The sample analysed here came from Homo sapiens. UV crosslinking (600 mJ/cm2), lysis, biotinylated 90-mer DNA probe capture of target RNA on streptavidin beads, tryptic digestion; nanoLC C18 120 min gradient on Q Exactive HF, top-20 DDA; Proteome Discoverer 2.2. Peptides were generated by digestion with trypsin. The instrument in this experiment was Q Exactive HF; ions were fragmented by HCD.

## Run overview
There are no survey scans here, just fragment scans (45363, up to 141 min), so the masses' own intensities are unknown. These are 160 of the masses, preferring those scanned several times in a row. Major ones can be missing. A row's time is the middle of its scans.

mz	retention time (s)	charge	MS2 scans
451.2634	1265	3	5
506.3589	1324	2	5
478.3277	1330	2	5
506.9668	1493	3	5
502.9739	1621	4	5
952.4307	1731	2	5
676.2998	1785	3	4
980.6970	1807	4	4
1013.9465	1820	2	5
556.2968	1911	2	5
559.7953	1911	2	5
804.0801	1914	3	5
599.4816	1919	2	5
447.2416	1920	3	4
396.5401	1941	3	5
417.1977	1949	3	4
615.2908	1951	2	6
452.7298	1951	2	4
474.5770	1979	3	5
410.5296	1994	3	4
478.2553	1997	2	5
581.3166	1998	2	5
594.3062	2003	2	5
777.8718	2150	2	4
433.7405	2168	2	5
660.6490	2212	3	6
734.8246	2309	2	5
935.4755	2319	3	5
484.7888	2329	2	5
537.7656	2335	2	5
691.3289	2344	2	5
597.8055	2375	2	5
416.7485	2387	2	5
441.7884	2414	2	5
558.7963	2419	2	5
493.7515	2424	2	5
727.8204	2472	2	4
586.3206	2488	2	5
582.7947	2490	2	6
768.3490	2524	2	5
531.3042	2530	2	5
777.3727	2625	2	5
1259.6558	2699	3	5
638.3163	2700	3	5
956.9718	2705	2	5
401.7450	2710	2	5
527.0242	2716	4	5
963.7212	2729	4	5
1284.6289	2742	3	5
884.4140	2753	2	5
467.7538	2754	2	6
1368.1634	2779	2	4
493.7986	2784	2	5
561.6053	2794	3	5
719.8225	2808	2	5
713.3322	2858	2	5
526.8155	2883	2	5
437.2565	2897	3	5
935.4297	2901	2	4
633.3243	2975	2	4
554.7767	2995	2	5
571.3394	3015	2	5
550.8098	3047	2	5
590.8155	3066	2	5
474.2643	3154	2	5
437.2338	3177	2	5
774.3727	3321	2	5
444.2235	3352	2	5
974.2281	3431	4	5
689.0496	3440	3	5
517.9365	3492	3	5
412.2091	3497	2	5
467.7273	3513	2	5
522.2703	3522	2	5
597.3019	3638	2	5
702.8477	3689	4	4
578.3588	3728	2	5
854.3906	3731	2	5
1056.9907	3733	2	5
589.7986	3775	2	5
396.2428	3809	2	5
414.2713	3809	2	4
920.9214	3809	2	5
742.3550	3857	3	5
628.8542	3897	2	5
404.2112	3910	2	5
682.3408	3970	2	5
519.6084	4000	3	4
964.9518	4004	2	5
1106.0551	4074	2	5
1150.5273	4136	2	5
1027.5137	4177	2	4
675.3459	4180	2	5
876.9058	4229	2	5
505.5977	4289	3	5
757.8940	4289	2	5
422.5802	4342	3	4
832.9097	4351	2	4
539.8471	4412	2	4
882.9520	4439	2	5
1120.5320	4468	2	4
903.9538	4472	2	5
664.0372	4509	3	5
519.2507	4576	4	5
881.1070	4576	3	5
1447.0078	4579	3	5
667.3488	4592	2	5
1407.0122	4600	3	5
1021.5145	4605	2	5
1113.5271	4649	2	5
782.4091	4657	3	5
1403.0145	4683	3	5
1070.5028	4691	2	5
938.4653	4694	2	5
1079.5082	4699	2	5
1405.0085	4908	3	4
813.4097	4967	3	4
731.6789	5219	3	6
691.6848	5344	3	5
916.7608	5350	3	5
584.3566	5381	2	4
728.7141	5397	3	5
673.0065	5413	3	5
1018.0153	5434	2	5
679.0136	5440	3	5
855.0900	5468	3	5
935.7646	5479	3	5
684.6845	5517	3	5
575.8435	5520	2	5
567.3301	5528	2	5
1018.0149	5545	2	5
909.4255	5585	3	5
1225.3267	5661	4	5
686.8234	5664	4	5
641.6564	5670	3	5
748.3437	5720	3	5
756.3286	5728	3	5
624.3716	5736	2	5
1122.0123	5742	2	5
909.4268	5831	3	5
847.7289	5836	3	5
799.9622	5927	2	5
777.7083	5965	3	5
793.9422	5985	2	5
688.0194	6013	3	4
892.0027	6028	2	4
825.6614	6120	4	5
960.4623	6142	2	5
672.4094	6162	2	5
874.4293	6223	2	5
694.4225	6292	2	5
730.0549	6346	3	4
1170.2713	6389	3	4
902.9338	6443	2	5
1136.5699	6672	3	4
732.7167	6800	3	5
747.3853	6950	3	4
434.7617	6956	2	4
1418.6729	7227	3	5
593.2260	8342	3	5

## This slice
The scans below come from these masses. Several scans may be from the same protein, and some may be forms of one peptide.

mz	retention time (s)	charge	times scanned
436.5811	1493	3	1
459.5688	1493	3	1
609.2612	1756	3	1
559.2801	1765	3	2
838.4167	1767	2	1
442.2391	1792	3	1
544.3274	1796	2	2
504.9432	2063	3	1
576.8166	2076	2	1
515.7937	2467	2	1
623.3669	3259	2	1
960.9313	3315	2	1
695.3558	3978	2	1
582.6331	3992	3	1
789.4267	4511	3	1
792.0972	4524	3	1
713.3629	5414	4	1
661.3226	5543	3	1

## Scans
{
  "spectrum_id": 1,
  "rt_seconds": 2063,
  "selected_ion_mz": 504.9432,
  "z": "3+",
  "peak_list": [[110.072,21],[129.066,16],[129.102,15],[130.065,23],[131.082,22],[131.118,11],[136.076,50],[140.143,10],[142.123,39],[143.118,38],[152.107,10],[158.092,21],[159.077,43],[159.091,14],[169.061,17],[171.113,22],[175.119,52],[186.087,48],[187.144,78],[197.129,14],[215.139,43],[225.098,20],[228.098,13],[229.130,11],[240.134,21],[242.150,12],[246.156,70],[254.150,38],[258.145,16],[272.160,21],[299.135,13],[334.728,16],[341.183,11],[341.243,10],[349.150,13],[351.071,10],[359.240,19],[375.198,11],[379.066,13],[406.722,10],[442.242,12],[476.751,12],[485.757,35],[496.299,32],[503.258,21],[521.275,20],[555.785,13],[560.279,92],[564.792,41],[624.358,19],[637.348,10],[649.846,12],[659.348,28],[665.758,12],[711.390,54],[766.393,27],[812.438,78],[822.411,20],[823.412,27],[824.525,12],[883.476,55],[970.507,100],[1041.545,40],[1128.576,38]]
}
Peaks accounted for: none
Assignment: unknown

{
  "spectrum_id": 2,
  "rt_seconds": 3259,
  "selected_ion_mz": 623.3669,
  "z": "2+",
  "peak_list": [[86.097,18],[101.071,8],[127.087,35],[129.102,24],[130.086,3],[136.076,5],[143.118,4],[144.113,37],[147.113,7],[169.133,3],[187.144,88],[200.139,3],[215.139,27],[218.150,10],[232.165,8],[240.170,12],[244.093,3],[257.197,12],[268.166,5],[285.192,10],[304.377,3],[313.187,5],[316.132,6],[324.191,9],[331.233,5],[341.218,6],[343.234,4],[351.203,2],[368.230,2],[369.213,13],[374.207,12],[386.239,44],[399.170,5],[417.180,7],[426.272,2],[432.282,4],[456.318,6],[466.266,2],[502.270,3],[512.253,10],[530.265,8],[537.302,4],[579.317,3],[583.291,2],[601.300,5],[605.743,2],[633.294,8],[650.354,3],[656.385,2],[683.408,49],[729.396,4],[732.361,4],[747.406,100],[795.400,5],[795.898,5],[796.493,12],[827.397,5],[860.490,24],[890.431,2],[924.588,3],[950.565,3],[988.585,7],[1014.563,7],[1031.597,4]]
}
Peaks accounted for:
  86.097 immonium L/I
  129.102 y1-H2O
  130.086 y1-NH3
  147.113 y1
  187.144 a2
  200.139 y2-H2O
  215.139 b2
  218.150 y2
  257.197 int(LK[Carbamyl]-CO)
  285.192 int(LK[Carbamyl])
  316.132 int(PAM[Oxidation])
  331.233 y3
  368.230 b3-H2O
  369.213 b3-NH3
  374.207 y7²⁺
  386.239 b3
  417.180 int(PAM[Oxidation]T)
  432.282 y4
  530.265 int(PAM[Oxidation]TI)
  579.317 y5
  601.300 int(PAM[Oxidation]TIA)
  650.354 y6
  683.408 y7-CH4SO
  729.396 y7-H2O
  747.406 y7
  796.493 y8-CH4SO
  860.490 y8
  1014.563 y9-NH3
  1031.597 y9
Assignment: TLK[Carbamyl]IPAM[Oxidation]TIAK
Assignment confidence: 90%

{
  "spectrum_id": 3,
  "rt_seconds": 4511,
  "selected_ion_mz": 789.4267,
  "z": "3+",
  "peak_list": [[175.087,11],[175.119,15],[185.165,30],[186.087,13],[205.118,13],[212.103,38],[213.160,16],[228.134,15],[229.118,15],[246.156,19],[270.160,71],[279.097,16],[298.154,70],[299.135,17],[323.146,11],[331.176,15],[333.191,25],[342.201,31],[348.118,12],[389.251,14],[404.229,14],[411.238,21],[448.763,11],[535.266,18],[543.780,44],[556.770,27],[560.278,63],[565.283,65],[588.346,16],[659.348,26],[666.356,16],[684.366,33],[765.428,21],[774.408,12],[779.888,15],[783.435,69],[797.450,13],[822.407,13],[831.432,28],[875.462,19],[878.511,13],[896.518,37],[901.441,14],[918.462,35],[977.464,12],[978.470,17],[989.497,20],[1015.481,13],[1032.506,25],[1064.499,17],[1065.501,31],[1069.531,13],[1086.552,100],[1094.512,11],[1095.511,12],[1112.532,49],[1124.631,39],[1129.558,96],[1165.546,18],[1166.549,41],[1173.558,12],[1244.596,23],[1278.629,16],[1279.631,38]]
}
Peaks accounted for:
  185.165 a2
  213.160 b2
  299.135 int(PNS)
  342.201 int(LLD)
  389.251 y3
  556.770 y11-NH3²⁺
  565.283 y11²⁺
  588.346 y5
  666.356 b8-H2O
  684.366 b8
  765.428 b9-H2O
  774.408 y7
  783.435 b9
  831.432 y8
  878.511 b10-H2O
  896.518 b10
  901.441 y9-NH3
  918.462 y9
  1015.481 y10-NH3
  1032.506 y10
  1112.532 y11-NH3
  1124.631 b12
  1129.558 y11
Assignment: LVGQGASAVLLDLPNSGGEAQAK[Carbamyl]K
Assignment confidence: 90%

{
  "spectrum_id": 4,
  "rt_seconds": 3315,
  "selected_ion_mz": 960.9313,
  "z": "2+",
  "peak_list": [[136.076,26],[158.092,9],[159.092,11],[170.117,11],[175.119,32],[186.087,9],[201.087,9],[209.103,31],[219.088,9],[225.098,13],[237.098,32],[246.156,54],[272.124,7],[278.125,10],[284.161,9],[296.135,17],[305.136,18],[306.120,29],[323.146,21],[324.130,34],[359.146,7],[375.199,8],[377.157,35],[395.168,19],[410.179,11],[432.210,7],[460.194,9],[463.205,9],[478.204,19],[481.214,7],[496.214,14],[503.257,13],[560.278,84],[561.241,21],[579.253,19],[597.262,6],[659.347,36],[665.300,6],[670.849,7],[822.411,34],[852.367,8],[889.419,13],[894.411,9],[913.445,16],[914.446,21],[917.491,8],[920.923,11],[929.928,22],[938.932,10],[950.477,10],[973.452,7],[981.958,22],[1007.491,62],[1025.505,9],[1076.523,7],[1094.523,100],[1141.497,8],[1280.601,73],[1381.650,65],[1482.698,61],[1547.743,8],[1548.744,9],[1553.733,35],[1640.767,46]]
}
Peaks accounted for: none
Assignment: none found

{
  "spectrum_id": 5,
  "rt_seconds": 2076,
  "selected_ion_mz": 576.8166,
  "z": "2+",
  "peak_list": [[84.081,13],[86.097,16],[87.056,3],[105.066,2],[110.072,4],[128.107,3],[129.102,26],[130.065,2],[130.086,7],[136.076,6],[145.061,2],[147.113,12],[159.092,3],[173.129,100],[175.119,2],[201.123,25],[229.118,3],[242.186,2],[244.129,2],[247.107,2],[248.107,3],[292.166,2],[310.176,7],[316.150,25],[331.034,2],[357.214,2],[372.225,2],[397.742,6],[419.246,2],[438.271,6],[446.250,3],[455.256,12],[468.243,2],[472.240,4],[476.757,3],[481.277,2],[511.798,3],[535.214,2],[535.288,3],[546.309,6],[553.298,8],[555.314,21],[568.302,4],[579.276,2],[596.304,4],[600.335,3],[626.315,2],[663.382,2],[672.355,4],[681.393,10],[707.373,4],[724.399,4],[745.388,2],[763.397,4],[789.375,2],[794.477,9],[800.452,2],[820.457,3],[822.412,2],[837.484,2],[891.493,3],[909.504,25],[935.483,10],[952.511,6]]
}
Peaks accounted for:
  84.081 immonium K-NH3
  86.097 immonium L/I
  129.102 y1-H2O
  130.086 y1-NH3
  136.076 immonium Y
  147.113 y1
  244.129 b2
  292.166 y2-H2O
  310.176 y2
  357.214 int(DLK)
  372.225 int(KDK)
  397.742 y6²⁺
  438.271 y3
  446.250 y7-H2O²⁺
  455.256 y7²⁺
  472.240 b4
  511.798 y8²⁺
  535.288 y4-H2O
  553.298 y4
  568.302 prec-NH3²⁺
  600.335 b5
  663.382 y5-H2O
  681.393 y5
  794.477 y6
  891.493 y7-H2O
  909.504 y7
Assignment: [Carbamyl]-SIDLKDKYK
Assignment confidence: 55%
Other candidates: SIDLK[Carbamyl]DKYK, probability 25%

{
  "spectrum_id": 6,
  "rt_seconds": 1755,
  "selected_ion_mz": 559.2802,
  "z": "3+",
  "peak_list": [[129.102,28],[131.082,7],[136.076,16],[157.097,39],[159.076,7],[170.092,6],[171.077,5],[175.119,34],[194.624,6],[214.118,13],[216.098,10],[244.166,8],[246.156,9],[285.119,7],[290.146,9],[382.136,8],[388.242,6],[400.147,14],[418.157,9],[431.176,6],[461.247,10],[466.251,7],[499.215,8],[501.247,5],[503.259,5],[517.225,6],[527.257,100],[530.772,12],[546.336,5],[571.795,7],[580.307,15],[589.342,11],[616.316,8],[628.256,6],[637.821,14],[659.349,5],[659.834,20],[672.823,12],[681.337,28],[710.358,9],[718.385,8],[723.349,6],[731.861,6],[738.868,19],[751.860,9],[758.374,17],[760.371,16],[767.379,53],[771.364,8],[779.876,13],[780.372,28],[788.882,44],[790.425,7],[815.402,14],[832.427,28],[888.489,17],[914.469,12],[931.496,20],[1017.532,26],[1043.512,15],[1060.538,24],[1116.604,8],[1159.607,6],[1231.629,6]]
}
Peaks accounted for:
  129.102 a2
  131.082 int(GT-CO)
  157.097 b2
  159.076 int(GT)
  175.119 y1
  214.118 b3
  216.098 int(GGT)
  290.146 y2
  431.176 int(SDVE)
  461.247 y3
  466.251 y7²⁺
  499.215 b6-H2O
  517.225 b6
  530.772 y8²⁺
  571.795 y9-NH3²⁺
  580.307 y9²⁺
  589.342 y4
  637.821 y10²⁺
  672.823 y11-NH3²⁺
  681.337 y11²⁺
  718.385 y5
  723.349 y12-NH3²⁺
  731.861 y12²⁺
  751.860 y13-NH3²⁺
  760.371 y13²⁺
  779.876 y14-H2O²⁺
  780.372 y14-NH3²⁺
  788.882 y14²⁺
  815.402 y6-NH3
  832.427 y6
  914.469 y7-NH3
  931.496 y7
  1043.512 y8-NH3
  1060.538 y8
  1159.607 y9
Assignment: VGGTSDVEVNEKK[Carbamyl]DR
Assignment confidence: 85%

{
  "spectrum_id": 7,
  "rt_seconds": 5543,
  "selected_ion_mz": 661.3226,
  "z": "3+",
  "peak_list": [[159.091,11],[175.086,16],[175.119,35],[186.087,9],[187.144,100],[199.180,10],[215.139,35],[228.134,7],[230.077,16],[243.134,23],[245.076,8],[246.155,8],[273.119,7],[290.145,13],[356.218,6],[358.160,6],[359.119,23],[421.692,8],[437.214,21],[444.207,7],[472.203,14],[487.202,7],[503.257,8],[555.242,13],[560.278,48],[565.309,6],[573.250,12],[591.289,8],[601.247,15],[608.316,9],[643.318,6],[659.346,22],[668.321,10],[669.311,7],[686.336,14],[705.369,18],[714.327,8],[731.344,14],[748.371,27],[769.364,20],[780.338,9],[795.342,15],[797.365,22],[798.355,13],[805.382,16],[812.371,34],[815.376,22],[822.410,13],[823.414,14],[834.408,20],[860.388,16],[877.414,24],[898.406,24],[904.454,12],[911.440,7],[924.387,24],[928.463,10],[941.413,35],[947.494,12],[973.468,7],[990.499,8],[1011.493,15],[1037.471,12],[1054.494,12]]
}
Peaks accounted for:
  175.119 y1
  187.144 a2
  215.139 b2
  228.134 int(LN)
  230.077 int(ND)
  243.134 int(EL)
  245.076 int(DE)
  273.119 y2-NH3
  290.145 y2
  356.218 int(LEI)
  358.160 int(DEL)
  359.119 int(NDE)
  437.214 y3
  444.207 b4
  472.203 int(LNDE)
  487.202 int(DELE)
  555.242 b5-H2O
  573.250 b5
  591.289 y4-NH3
  608.316 y4
  668.321 b6-H2O
  669.311 b6-NH3
  686.336 b6
  748.371 y6-CH4SO
  795.342 y6-NH3
  797.365 b7-H2O
  798.355 b7-NH3
  812.371 y6
  815.376 b7
  877.414 y7-CH4SO
  911.440 b8-NH3
  924.387 y7-NH3
  928.463 b8
  941.413 y7
  990.499 y8-CH4SO
  1037.471 y8-NH3
  1054.494 y8
Assignment: TLNDELEIIEGM[Oxidation]K[Carbamyl]FDR
Assignment confidence: 90%

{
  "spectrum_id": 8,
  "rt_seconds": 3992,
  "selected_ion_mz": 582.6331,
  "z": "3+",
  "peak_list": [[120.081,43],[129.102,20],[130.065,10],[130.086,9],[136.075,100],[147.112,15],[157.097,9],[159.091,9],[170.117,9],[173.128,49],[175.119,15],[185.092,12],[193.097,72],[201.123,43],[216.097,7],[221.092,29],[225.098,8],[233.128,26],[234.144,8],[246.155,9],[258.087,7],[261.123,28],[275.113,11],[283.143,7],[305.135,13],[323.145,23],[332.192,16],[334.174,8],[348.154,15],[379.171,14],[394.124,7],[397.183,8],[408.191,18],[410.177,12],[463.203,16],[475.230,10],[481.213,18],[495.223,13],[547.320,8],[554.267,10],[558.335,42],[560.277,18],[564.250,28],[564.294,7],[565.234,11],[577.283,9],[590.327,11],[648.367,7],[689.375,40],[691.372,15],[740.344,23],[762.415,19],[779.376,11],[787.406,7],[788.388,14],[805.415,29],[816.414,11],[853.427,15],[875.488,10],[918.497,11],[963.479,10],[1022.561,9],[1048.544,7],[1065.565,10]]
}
Peaks accounted for:
  120.081 immonium F
  129.102 y1-H2O
  130.086 y1-NH3
  136.075 immonium Y
  147.112 y1
  193.097 a2
  221.092 b2
  332.192 y3
  334.174 b3
  348.154 int(SPY)
  408.191 int(PYF)
  495.223 int(SPYF)
  590.327 y5
  691.372 y6
  787.406 y7-H2O
  788.388 y7-NH3
  805.415 y7
  918.497 y8
  1048.544 y9-NH3
  1065.565 y9
Assignment: GYISPYFINTSK[Carbamyl]GQK
Assignment confidence: 85%

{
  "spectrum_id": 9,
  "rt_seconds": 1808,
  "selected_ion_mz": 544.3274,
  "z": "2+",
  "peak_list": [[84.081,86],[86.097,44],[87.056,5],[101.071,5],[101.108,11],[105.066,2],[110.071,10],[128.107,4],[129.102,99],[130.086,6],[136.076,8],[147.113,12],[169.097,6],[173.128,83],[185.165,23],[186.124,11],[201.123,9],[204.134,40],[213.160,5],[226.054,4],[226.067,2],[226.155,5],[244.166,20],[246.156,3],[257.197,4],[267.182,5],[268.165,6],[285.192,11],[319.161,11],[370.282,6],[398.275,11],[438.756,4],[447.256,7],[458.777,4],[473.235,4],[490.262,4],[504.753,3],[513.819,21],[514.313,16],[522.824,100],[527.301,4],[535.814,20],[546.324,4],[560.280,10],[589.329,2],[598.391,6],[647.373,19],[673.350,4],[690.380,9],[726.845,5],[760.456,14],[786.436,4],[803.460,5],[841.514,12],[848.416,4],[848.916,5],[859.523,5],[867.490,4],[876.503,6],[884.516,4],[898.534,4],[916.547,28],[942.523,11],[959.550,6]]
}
Peaks accounted for:
  84.081 immonium K-NH3
  86.097 immonium L/I
  101.108 a1
  129.102 y1-H2O
  130.086 y1-NH3
  147.113 y1
  169.097 b2-NH3
  186.124 b2
  204.134 y2
  257.197 a3
  267.182 b3-H2O
  268.165 b3-NH3
  285.192 b3
  319.161 y3
  370.282 a4
  398.275 b4
  473.235 y4-NH3
  490.262 y4
  535.814 prec-NH3²⁺
  589.329 y5
  598.391 b6
  673.350 y6-NH3
  690.380 y6
  786.436 y7-NH3
  803.460 y7
  867.490 b8-NH3
  884.516 b8
  942.523 y9-NH3
  959.550 y9
Assignment: KGVITVK[Carbamyl]DGK
Assignment confidence: 90%

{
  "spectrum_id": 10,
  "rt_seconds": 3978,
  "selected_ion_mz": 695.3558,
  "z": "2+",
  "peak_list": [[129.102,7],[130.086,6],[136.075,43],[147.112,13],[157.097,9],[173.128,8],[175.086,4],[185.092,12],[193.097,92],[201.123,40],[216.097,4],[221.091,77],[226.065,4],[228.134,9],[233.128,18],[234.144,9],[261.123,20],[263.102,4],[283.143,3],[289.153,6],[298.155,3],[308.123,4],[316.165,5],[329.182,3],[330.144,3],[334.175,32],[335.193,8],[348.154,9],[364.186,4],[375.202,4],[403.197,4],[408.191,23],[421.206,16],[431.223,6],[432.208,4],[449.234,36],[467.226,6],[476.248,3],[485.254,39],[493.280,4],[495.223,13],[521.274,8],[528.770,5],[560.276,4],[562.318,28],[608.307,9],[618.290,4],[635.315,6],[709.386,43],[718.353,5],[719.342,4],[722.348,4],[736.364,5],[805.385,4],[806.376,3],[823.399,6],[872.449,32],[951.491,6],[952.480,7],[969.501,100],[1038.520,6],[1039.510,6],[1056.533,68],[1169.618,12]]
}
Relative to scan 8, this peptide measures about 356.18 Da lighter. Recurring here: that scan's b2, b3 and y1. Shifted by that mass: scan 8's y5 to 234.144 (y2 here), y6 to 335.193 (y3 here), y7 to 449.234 (y4 here), y8 to 562.318 (y5 here), y9 to 709.386 (y6 here).
Peaks accounted for:
  129.102 y1-H2O
  130.086 y1-NH3
  136.075 immonium Y
  147.112 y1
  157.097 int(SP-CO)
  173.128 int(IS-CO)
  185.092 int(SP)
  193.097 a2
  201.123 int(IS)
  216.097 int(NT)
  221.091 b2
  228.134 int(IN)
  233.128 int(PY-CO)
  234.144 y2
  261.123 int(PY)
  316.165 b3-H2O
  329.182 int(INT)
  330.144 int(SPY-H2O)
  334.175 b3
  335.193 y3
  348.154 int(SPY)
  364.186 int(YIS)
  375.202 int(FIN)
  403.197 b4-H2O
  408.191 int(PYF)
  421.206 b4
  431.223 y4-H2O
  432.208 y4-NH3
  449.234 y4
  476.248 y8-H2O²⁺
  485.254 y8²⁺
  495.223 int(SPYF)
  521.274 int(PYFI)
  528.770 y9²⁺
  562.318 y5
  635.315 int(PYFIN)
  709.386 y6
  736.364 int(PYFINT)
  872.449 y7
  951.491 y8-H2O
  952.480 y8-NH3
  969.501 y8
  1038.520 y9-H2O
  1039.510 y9-NH3
  1056.533 y9
  1169.618 y10
Assignment: GYISPYFINTSK
Assignment confidence: 99%

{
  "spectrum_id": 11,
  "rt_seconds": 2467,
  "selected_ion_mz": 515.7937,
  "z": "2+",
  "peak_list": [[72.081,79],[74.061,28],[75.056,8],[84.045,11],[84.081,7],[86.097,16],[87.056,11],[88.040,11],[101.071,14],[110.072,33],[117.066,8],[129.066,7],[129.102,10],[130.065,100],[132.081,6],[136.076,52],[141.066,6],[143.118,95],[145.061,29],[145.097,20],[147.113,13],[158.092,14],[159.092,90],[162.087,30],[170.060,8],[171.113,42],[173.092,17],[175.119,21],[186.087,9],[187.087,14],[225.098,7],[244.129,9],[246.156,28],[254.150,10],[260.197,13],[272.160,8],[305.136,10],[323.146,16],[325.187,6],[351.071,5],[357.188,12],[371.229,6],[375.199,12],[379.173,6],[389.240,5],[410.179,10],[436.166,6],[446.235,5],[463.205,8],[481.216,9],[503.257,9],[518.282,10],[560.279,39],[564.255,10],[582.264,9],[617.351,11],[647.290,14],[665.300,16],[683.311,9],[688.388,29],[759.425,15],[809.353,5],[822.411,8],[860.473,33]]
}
Peaks accounted for:
  74.061 immonium T
  84.081 immonium K-NH3
  86.097 immonium L/I
  88.040 immonium D
  129.102 y1-H2O
  143.118 a2
  147.113 y1
  171.113 b2
  254.150 b3-H2O
  260.197 y2
  272.160 b3
  325.187 b4-H2O
  688.388 y6
  759.425 y7
  860.473 y8
Assignment: GITALQ[Deamidated]ADIK
Assignment confidence: 95%

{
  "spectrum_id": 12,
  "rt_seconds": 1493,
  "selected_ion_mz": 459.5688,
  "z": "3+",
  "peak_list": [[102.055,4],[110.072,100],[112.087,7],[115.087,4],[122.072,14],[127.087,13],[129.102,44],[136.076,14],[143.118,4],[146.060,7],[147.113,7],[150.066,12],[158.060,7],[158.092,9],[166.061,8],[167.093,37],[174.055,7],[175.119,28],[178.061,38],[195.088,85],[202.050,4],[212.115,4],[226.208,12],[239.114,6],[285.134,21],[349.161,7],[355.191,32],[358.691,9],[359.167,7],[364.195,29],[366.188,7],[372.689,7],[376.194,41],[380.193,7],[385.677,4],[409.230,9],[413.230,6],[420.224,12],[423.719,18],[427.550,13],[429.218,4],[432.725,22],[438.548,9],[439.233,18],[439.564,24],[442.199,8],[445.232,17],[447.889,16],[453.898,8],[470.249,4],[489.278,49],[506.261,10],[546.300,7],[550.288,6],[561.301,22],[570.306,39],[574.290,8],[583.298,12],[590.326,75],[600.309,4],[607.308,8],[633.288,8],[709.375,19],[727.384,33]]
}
Peaks accounted for:
  110.072 immonium H
  112.087 immonium R-NH3
  158.092 y1-NH3
  167.093 a2
  175.119 y1
  195.088 b2
  239.114 int(HT)
  285.134 int(FH)
  349.161 b3-NH3
  355.191 y7-H2O²⁺
  359.167 y4-NH3
  364.195 y7²⁺
  366.188 b3
  376.194 y4
  385.677 b6-NH3²⁺
  423.719 y8-H2O²⁺
  432.725 y8²⁺
  453.898 prec-NH3³⁺
  489.278 y5
  506.261 y9²⁺
  583.298 y10-NH3²⁺
  590.326 y6
  633.288 b5-NH3
  709.375 y7-H2O
  727.384 y7
Assignment: GHK[Carbamyl]FHHTIGGSR
Assignment confidence: 90%

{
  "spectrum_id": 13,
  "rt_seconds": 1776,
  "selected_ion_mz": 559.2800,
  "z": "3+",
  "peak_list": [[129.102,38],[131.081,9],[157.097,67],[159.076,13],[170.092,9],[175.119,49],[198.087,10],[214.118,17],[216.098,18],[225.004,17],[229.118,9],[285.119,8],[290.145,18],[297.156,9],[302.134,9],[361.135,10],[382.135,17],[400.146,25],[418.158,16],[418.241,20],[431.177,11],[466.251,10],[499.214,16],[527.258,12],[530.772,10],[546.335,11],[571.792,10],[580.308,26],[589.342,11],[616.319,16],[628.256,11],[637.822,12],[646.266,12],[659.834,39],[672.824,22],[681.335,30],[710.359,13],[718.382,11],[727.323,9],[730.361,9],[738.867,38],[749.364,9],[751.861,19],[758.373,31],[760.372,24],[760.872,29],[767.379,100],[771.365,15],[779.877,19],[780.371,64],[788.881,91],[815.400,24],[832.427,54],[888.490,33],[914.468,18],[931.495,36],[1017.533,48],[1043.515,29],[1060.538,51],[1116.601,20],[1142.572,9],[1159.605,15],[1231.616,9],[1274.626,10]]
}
The same precursor as scan 6 and at about the same time. A modification may sit on another residue here, which would move the fragments between the two sites. Shared peaks include that scan's y8, y8²⁺, y9, y9²⁺, y10²⁺, y11²⁺, y13²⁺ and y14²⁺.
Peaks accounted for:
  129.102 a2
  131.081 int(GT-CO)
  157.097 b2
  159.076 int(GT)
  175.119 y1
  198.087 int(GGT-H2O)
  214.118 b3
  216.098 int(GGT)
  229.118 int(VE)
  290.145 y2
  297.156 b4-H2O
  302.134 int(SDV)
  361.135 int(GTSD)
  418.241 y3
  431.177 int(SDVE)
  466.251 y7²⁺
  499.214 b6-H2O
  530.772 y8²⁺
  571.792 y9-NH3²⁺
  580.308 y9²⁺
  589.342 y4
  637.822 y10²⁺
  672.824 y11-NH3²⁺
  681.335 y11²⁺
  718.382 y5
  727.323 b8-H2O
  751.861 y13-NH3²⁺
  760.372 y13²⁺
  760.872 y13²⁺+i
  779.877 y14-H2O²⁺
  780.371 y14-NH3²⁺
  788.881 y14²⁺
  815.400 y6-NH3
  832.427 y6
  914.468 y7-NH3
  931.495 y7
  1043.515 y8-NH3
  1060.538 y8
  1142.572 y9-NH3
  1159.605 y9
  1274.626 y10
Assignment: VGGTSDVEVNEK[Carbamyl]KDR
Assignment confidence: 80%

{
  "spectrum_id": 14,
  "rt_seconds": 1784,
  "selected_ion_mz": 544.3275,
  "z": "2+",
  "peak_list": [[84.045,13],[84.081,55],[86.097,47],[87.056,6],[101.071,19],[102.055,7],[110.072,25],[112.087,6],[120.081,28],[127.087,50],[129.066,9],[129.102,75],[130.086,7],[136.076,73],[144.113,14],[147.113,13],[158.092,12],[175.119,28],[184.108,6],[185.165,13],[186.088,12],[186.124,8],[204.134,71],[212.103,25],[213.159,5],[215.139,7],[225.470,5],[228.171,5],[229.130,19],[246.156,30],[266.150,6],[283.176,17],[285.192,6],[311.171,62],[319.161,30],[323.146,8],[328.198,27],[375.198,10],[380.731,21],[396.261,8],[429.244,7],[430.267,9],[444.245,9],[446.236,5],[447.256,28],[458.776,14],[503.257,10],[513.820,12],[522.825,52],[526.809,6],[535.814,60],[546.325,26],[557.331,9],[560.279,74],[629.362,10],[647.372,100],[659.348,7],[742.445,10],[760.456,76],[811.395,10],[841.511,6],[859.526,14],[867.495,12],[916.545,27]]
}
Same precursor as scan 9 and at about the same time. A modification may sit on another residue here, which would move the fragments between the two sites. The peaks in common include scan 9's y1, y2 and y3.
Peaks accounted for:
  84.081 immonium K-NH3
  86.097 immonium L/I
  129.102 y1-H2O
  130.086 y1-NH3
  144.113 a1
  147.113 y1
  185.165 int(VI-CO)
  186.124 y2-H2O
  204.134 y2
  212.103 b2-NH3
  213.159 int(VI)
  215.139 int(IT)
  228.171 int(VK)
  229.130 b2
  311.171 b3-NH3
  319.161 y3
  328.198 b3
  380.731 y7²⁺
  429.244 y4-H2O
  430.267 y8²⁺
  444.245 int(TVKD)
  447.256 y4
  458.776 y9²⁺
  535.814 prec-NH3²⁺
  546.325 y5
  629.362 y6-H2O
  647.372 y6
  742.445 y7-H2O
  760.456 y7
  841.511 y8-H2O
  859.526 y8
  867.495 b8-NH3
  916.545 y9
Assignment: K[Carbamyl]GVITVKDGK
Assignment confidence: 85%
Other candidates: [Carbamyl]-KGVITVKDGK, probability 5%

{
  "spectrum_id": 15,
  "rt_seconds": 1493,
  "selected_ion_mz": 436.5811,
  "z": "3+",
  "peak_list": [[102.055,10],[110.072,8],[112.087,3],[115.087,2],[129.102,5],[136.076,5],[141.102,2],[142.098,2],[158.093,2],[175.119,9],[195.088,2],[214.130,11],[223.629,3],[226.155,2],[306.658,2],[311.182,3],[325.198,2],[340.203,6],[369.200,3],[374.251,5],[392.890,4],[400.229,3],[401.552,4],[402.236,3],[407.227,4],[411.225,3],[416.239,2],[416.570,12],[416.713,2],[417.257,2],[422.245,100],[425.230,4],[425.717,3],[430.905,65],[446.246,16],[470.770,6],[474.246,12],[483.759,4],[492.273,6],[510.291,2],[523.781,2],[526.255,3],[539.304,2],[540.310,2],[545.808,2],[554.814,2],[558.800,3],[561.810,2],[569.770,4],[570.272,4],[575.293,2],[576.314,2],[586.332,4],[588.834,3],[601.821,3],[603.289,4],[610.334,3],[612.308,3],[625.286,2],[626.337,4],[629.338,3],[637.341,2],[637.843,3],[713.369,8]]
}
Peaks accounted for:
  112.087 immonium R-NH3
  141.102 a2
  158.093 y1-NH3
  175.119 y1
  306.658 y5-NH3²⁺
  325.198 b3
  340.203 b6²⁺
  400.229 y3-NH3
  417.257 y3
  430.905 prec-NH3³⁺
  446.246 b8²⁺
  483.759 y8-NH3²⁺
  492.273 y8²⁺
  558.800 b10-NH3²⁺
  561.810 y9-NH3²⁺
  610.334 y10-NH3²⁺
  612.308 y5-NH3
  629.338 y5
Assignment: APRPTRPDK[Carbamyl]AR
Assignment confidence: 75%

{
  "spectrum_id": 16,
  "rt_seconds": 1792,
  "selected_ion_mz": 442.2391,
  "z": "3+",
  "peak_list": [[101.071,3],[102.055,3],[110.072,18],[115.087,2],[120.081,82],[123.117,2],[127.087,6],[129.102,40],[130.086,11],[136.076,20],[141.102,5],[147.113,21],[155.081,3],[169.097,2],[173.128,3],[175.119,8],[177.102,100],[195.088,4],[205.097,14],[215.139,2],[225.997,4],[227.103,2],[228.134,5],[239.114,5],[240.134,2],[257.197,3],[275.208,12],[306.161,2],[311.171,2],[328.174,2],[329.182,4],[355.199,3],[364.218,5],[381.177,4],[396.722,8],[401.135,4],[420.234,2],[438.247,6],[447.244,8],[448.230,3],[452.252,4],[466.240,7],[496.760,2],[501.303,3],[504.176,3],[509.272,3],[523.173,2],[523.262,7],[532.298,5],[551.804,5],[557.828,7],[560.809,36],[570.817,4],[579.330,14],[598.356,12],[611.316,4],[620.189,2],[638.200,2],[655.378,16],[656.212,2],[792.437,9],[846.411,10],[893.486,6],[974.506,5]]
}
Peaks accounted for:
  102.055 immonium E
  110.072 immonium H
  120.081 immonium F
  127.087 int(GP-CO)
  129.102 y1-H2O
  130.086 y1-NH3
  147.113 y1
  155.081 int(GP)
  177.102 a2
  195.088 int(HG)
  205.097 b2
  215.139 int(IT)
  227.103 int(PE)
  228.134 int(GGI)
  239.114 int(TH)
  257.197 y2-H2O
  275.208 y2
  329.182 int(GGIT)
  355.199 y10³⁺
  381.177 int(GPPE)
  396.722 y7²⁺
  447.244 y8²⁺
  452.252 int(PPEK)
  501.303 y4
  532.298 y10²⁺
  551.804 y11-H2O²⁺
  560.809 y11²⁺
  598.356 y5
  655.378 y6
  792.437 y7
  893.486 y8
Assignment: GFGGITHGPPEKK
Assignment confidence: 99%

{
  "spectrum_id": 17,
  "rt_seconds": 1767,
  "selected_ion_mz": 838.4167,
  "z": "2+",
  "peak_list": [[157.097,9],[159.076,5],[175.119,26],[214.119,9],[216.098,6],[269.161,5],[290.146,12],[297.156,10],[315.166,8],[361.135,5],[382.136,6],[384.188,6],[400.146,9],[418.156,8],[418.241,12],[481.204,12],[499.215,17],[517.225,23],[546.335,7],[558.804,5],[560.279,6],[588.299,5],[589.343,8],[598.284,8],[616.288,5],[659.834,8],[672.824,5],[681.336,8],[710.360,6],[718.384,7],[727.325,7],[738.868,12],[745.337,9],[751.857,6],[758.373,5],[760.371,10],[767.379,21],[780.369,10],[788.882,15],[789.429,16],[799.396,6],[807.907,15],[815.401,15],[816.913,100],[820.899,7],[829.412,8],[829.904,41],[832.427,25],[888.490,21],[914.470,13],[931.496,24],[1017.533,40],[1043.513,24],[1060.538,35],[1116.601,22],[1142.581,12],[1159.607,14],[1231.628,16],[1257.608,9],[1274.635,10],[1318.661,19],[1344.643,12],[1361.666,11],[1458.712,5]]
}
The same neutral mass as scan 6, at another charge and at about the same time. A modification may sit on another residue here, which would move the fragments between the two sites. Recurring here: that scan's y5, y6, y7, y8, y9, y11²⁺, y13²⁺ and y14²⁺.
Peaks accounted for:
  157.097 b2
  159.076 int(GT)
  175.119 y1
  214.119 b3
  216.098 int(GGT)
  290.146 y2
  297.156 b4-H2O
  315.166 b4
  361.135 int(GTSD)
  384.188 b5-H2O
  418.241 y3
  499.215 b6-H2O
  517.225 b6
  588.299 a7
  589.343 y4
  598.284 b7-H2O
  616.288 b7
  672.824 y11-NH3²⁺
  681.336 y11²⁺
  718.384 y5
  727.325 b8-H2O
  745.337 b8
  751.857 y13-NH3²⁺
  760.371 y13²⁺
  780.369 y14-NH3²⁺
  788.882 y14²⁺
  815.401 y6-NH3
  829.412 prec-H2O²⁺
  829.904 prec-NH3²⁺
  832.427 y6
  914.470 y7-NH3
  931.496 y7
  1043.513 y8-NH3
  1060.538 y8
  1142.581 y9-NH3
  1159.607 y9
  1257.608 y10-NH3
  1274.635 y10
  1344.643 y11-NH3
  1361.666 y11
Assignment: VGGTSDVEVNEK[Carbamyl]KDR
Assignment confidence: 85%

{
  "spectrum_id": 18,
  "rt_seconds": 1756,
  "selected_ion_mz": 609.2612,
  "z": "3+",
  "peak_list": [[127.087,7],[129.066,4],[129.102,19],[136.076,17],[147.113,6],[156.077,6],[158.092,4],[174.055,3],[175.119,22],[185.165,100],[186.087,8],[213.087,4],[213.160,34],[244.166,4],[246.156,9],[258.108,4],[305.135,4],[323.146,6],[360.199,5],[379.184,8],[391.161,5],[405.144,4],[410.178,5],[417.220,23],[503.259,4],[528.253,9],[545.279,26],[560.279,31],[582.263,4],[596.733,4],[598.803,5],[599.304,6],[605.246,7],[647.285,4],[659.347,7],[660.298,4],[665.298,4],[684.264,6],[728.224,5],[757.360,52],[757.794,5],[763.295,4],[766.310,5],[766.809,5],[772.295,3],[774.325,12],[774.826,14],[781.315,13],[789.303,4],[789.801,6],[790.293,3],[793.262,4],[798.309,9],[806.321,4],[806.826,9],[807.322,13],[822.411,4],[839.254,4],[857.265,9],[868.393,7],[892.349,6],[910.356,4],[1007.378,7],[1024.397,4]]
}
Peaks accounted for:
  129.066 int(AG)
  158.092 y1-NH3
  175.119 y1
  185.165 a2
  186.087 int(GQ)
  213.160 b2
  258.108 int(AGE)
  360.199 y3
  391.161 y7²⁺
  405.144 int(AGEM[Oxidation])
  417.220 y4
  528.253 y5-NH3
  545.279 y5
  596.733 y11-NH3²⁺
  605.246 y11²⁺
  684.264 y6
  781.315 y7
  798.309 y15-H2O²⁺
  807.322 y15²⁺
  892.349 y8-H2O
  910.356 y8
  1007.378 y9-NH3
  1024.397 y9
Assignment: LVAGEM[Oxidation]GQNEPDQGGQR with an aluminium ion in place of three protons (+23.958 Da); the site is not settled
Assignment confidence: 90%

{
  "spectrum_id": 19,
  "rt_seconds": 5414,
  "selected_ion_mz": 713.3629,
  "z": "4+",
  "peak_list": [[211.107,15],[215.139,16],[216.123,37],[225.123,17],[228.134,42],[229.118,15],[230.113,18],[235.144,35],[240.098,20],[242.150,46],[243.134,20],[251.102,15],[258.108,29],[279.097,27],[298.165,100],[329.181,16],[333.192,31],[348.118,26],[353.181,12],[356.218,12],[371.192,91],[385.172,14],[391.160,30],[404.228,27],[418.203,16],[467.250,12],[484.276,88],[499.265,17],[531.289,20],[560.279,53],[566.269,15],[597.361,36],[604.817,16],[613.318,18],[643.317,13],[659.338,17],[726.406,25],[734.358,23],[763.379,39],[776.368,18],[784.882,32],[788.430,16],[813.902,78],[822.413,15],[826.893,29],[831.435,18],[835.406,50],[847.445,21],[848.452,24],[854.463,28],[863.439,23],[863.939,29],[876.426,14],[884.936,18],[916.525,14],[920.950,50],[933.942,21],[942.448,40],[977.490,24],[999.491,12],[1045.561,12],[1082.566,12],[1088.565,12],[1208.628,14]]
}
Peaks accounted for: none
Assignment: no reliable match

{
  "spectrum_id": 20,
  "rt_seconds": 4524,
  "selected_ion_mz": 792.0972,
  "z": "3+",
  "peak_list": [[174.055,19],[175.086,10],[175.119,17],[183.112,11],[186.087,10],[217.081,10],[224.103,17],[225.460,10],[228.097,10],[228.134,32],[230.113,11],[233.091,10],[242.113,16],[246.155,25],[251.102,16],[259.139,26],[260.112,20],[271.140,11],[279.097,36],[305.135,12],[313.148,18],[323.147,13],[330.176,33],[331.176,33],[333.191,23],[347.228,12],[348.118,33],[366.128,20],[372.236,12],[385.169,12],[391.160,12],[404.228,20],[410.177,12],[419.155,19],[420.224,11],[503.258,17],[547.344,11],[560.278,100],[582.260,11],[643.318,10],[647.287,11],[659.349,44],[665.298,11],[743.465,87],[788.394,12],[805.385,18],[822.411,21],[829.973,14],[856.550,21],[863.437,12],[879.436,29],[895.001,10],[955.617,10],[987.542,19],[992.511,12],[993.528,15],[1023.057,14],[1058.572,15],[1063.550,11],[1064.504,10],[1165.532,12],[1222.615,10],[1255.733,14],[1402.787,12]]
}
Peaks accounted for:
  242.113 b2-NH3
  259.139 b2
  313.148 b3-NH3
  330.176 b3
  333.191 int(GKF)
  347.228 y3
  372.236 y7²⁺
  404.228 int(AGKF)
  547.344 y5
  560.278 b10²⁺
  743.465 y7
  829.973 y16²⁺
  856.550 y8
  955.617 y9
  987.542 y18²⁺
  1023.057 y19²⁺
  1058.572 y20²⁺
  1255.733 y12
  1402.787 y13
Assignment: SK[Carbamyl]AAWEAGKFGNEVIPVTVTVK
Assignment confidence: 90%

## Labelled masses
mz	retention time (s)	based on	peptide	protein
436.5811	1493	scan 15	APRPTRPDK[Carbamyl]AR (uncertain)	RPL15, if the peptide is right
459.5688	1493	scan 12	GHK[Carbamyl]FHHTIGGSR	RPL15
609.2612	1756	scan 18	LVAGEM[Oxidation]GQNEPDQGGQR with an aluminium ion in place of three protons (+23.958 Da); the site is not settled	HSD17B10
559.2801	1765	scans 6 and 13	VGGTSDVEVNEKK[Carbamyl]DR	HSPD1
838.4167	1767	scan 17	VGGTSDVEVNEK[Carbamyl]KDR	HSPD1
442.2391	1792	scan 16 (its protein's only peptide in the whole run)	GFGGITHGPPEKK	ACADVL (rests on one peptide)
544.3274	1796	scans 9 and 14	KGVITVK[Carbamyl]DGK	HSPD1
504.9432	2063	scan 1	not assigned	-
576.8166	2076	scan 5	[Carbamyl]-SIDLKDKYK (uncertain)	HSPD1, if the peptide is right
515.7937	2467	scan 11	GITALQ[Deamidated]ADIK	PNPT1
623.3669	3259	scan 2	TLK[Carbamyl]IPAM[Oxidation]TIAK	HSPD1
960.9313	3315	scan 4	not assigned	-
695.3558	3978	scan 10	GYISPYFINTSK	HSPD1
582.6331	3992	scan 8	GYISPYFINTSK[Carbamyl]GQK	HSPD1
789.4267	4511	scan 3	LVGQGASAVLLDLPNSGGEAQAK[Carbamyl]K	HSD17B10
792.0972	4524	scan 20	SK[Carbamyl]AAWEAGKFGNEVIPVTVTVK	ACAT1
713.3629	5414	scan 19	not assigned	-
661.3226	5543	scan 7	TLNDELEIIEGM[Oxidation]K[Carbamyl]FDR	HSPD1

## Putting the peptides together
- Scans 2, 6, 7, 8, 9, 10, 14 and 17: 6 peptides of 60 kDa heat shock protein, mitochondrial (HSPD1, P10809). These scans cover residues 196-236, 406-420 and 471-481 of its 573 residues. Scans 5 and 13 may belong here too.
- Scans 3 and 18: 2 peptides of 3-hydroxyacyl-CoA dehydrogenase type-2 (HSD17B10, Q99714). These scans cover residues 30-53 and 131-147 of its 261 residues.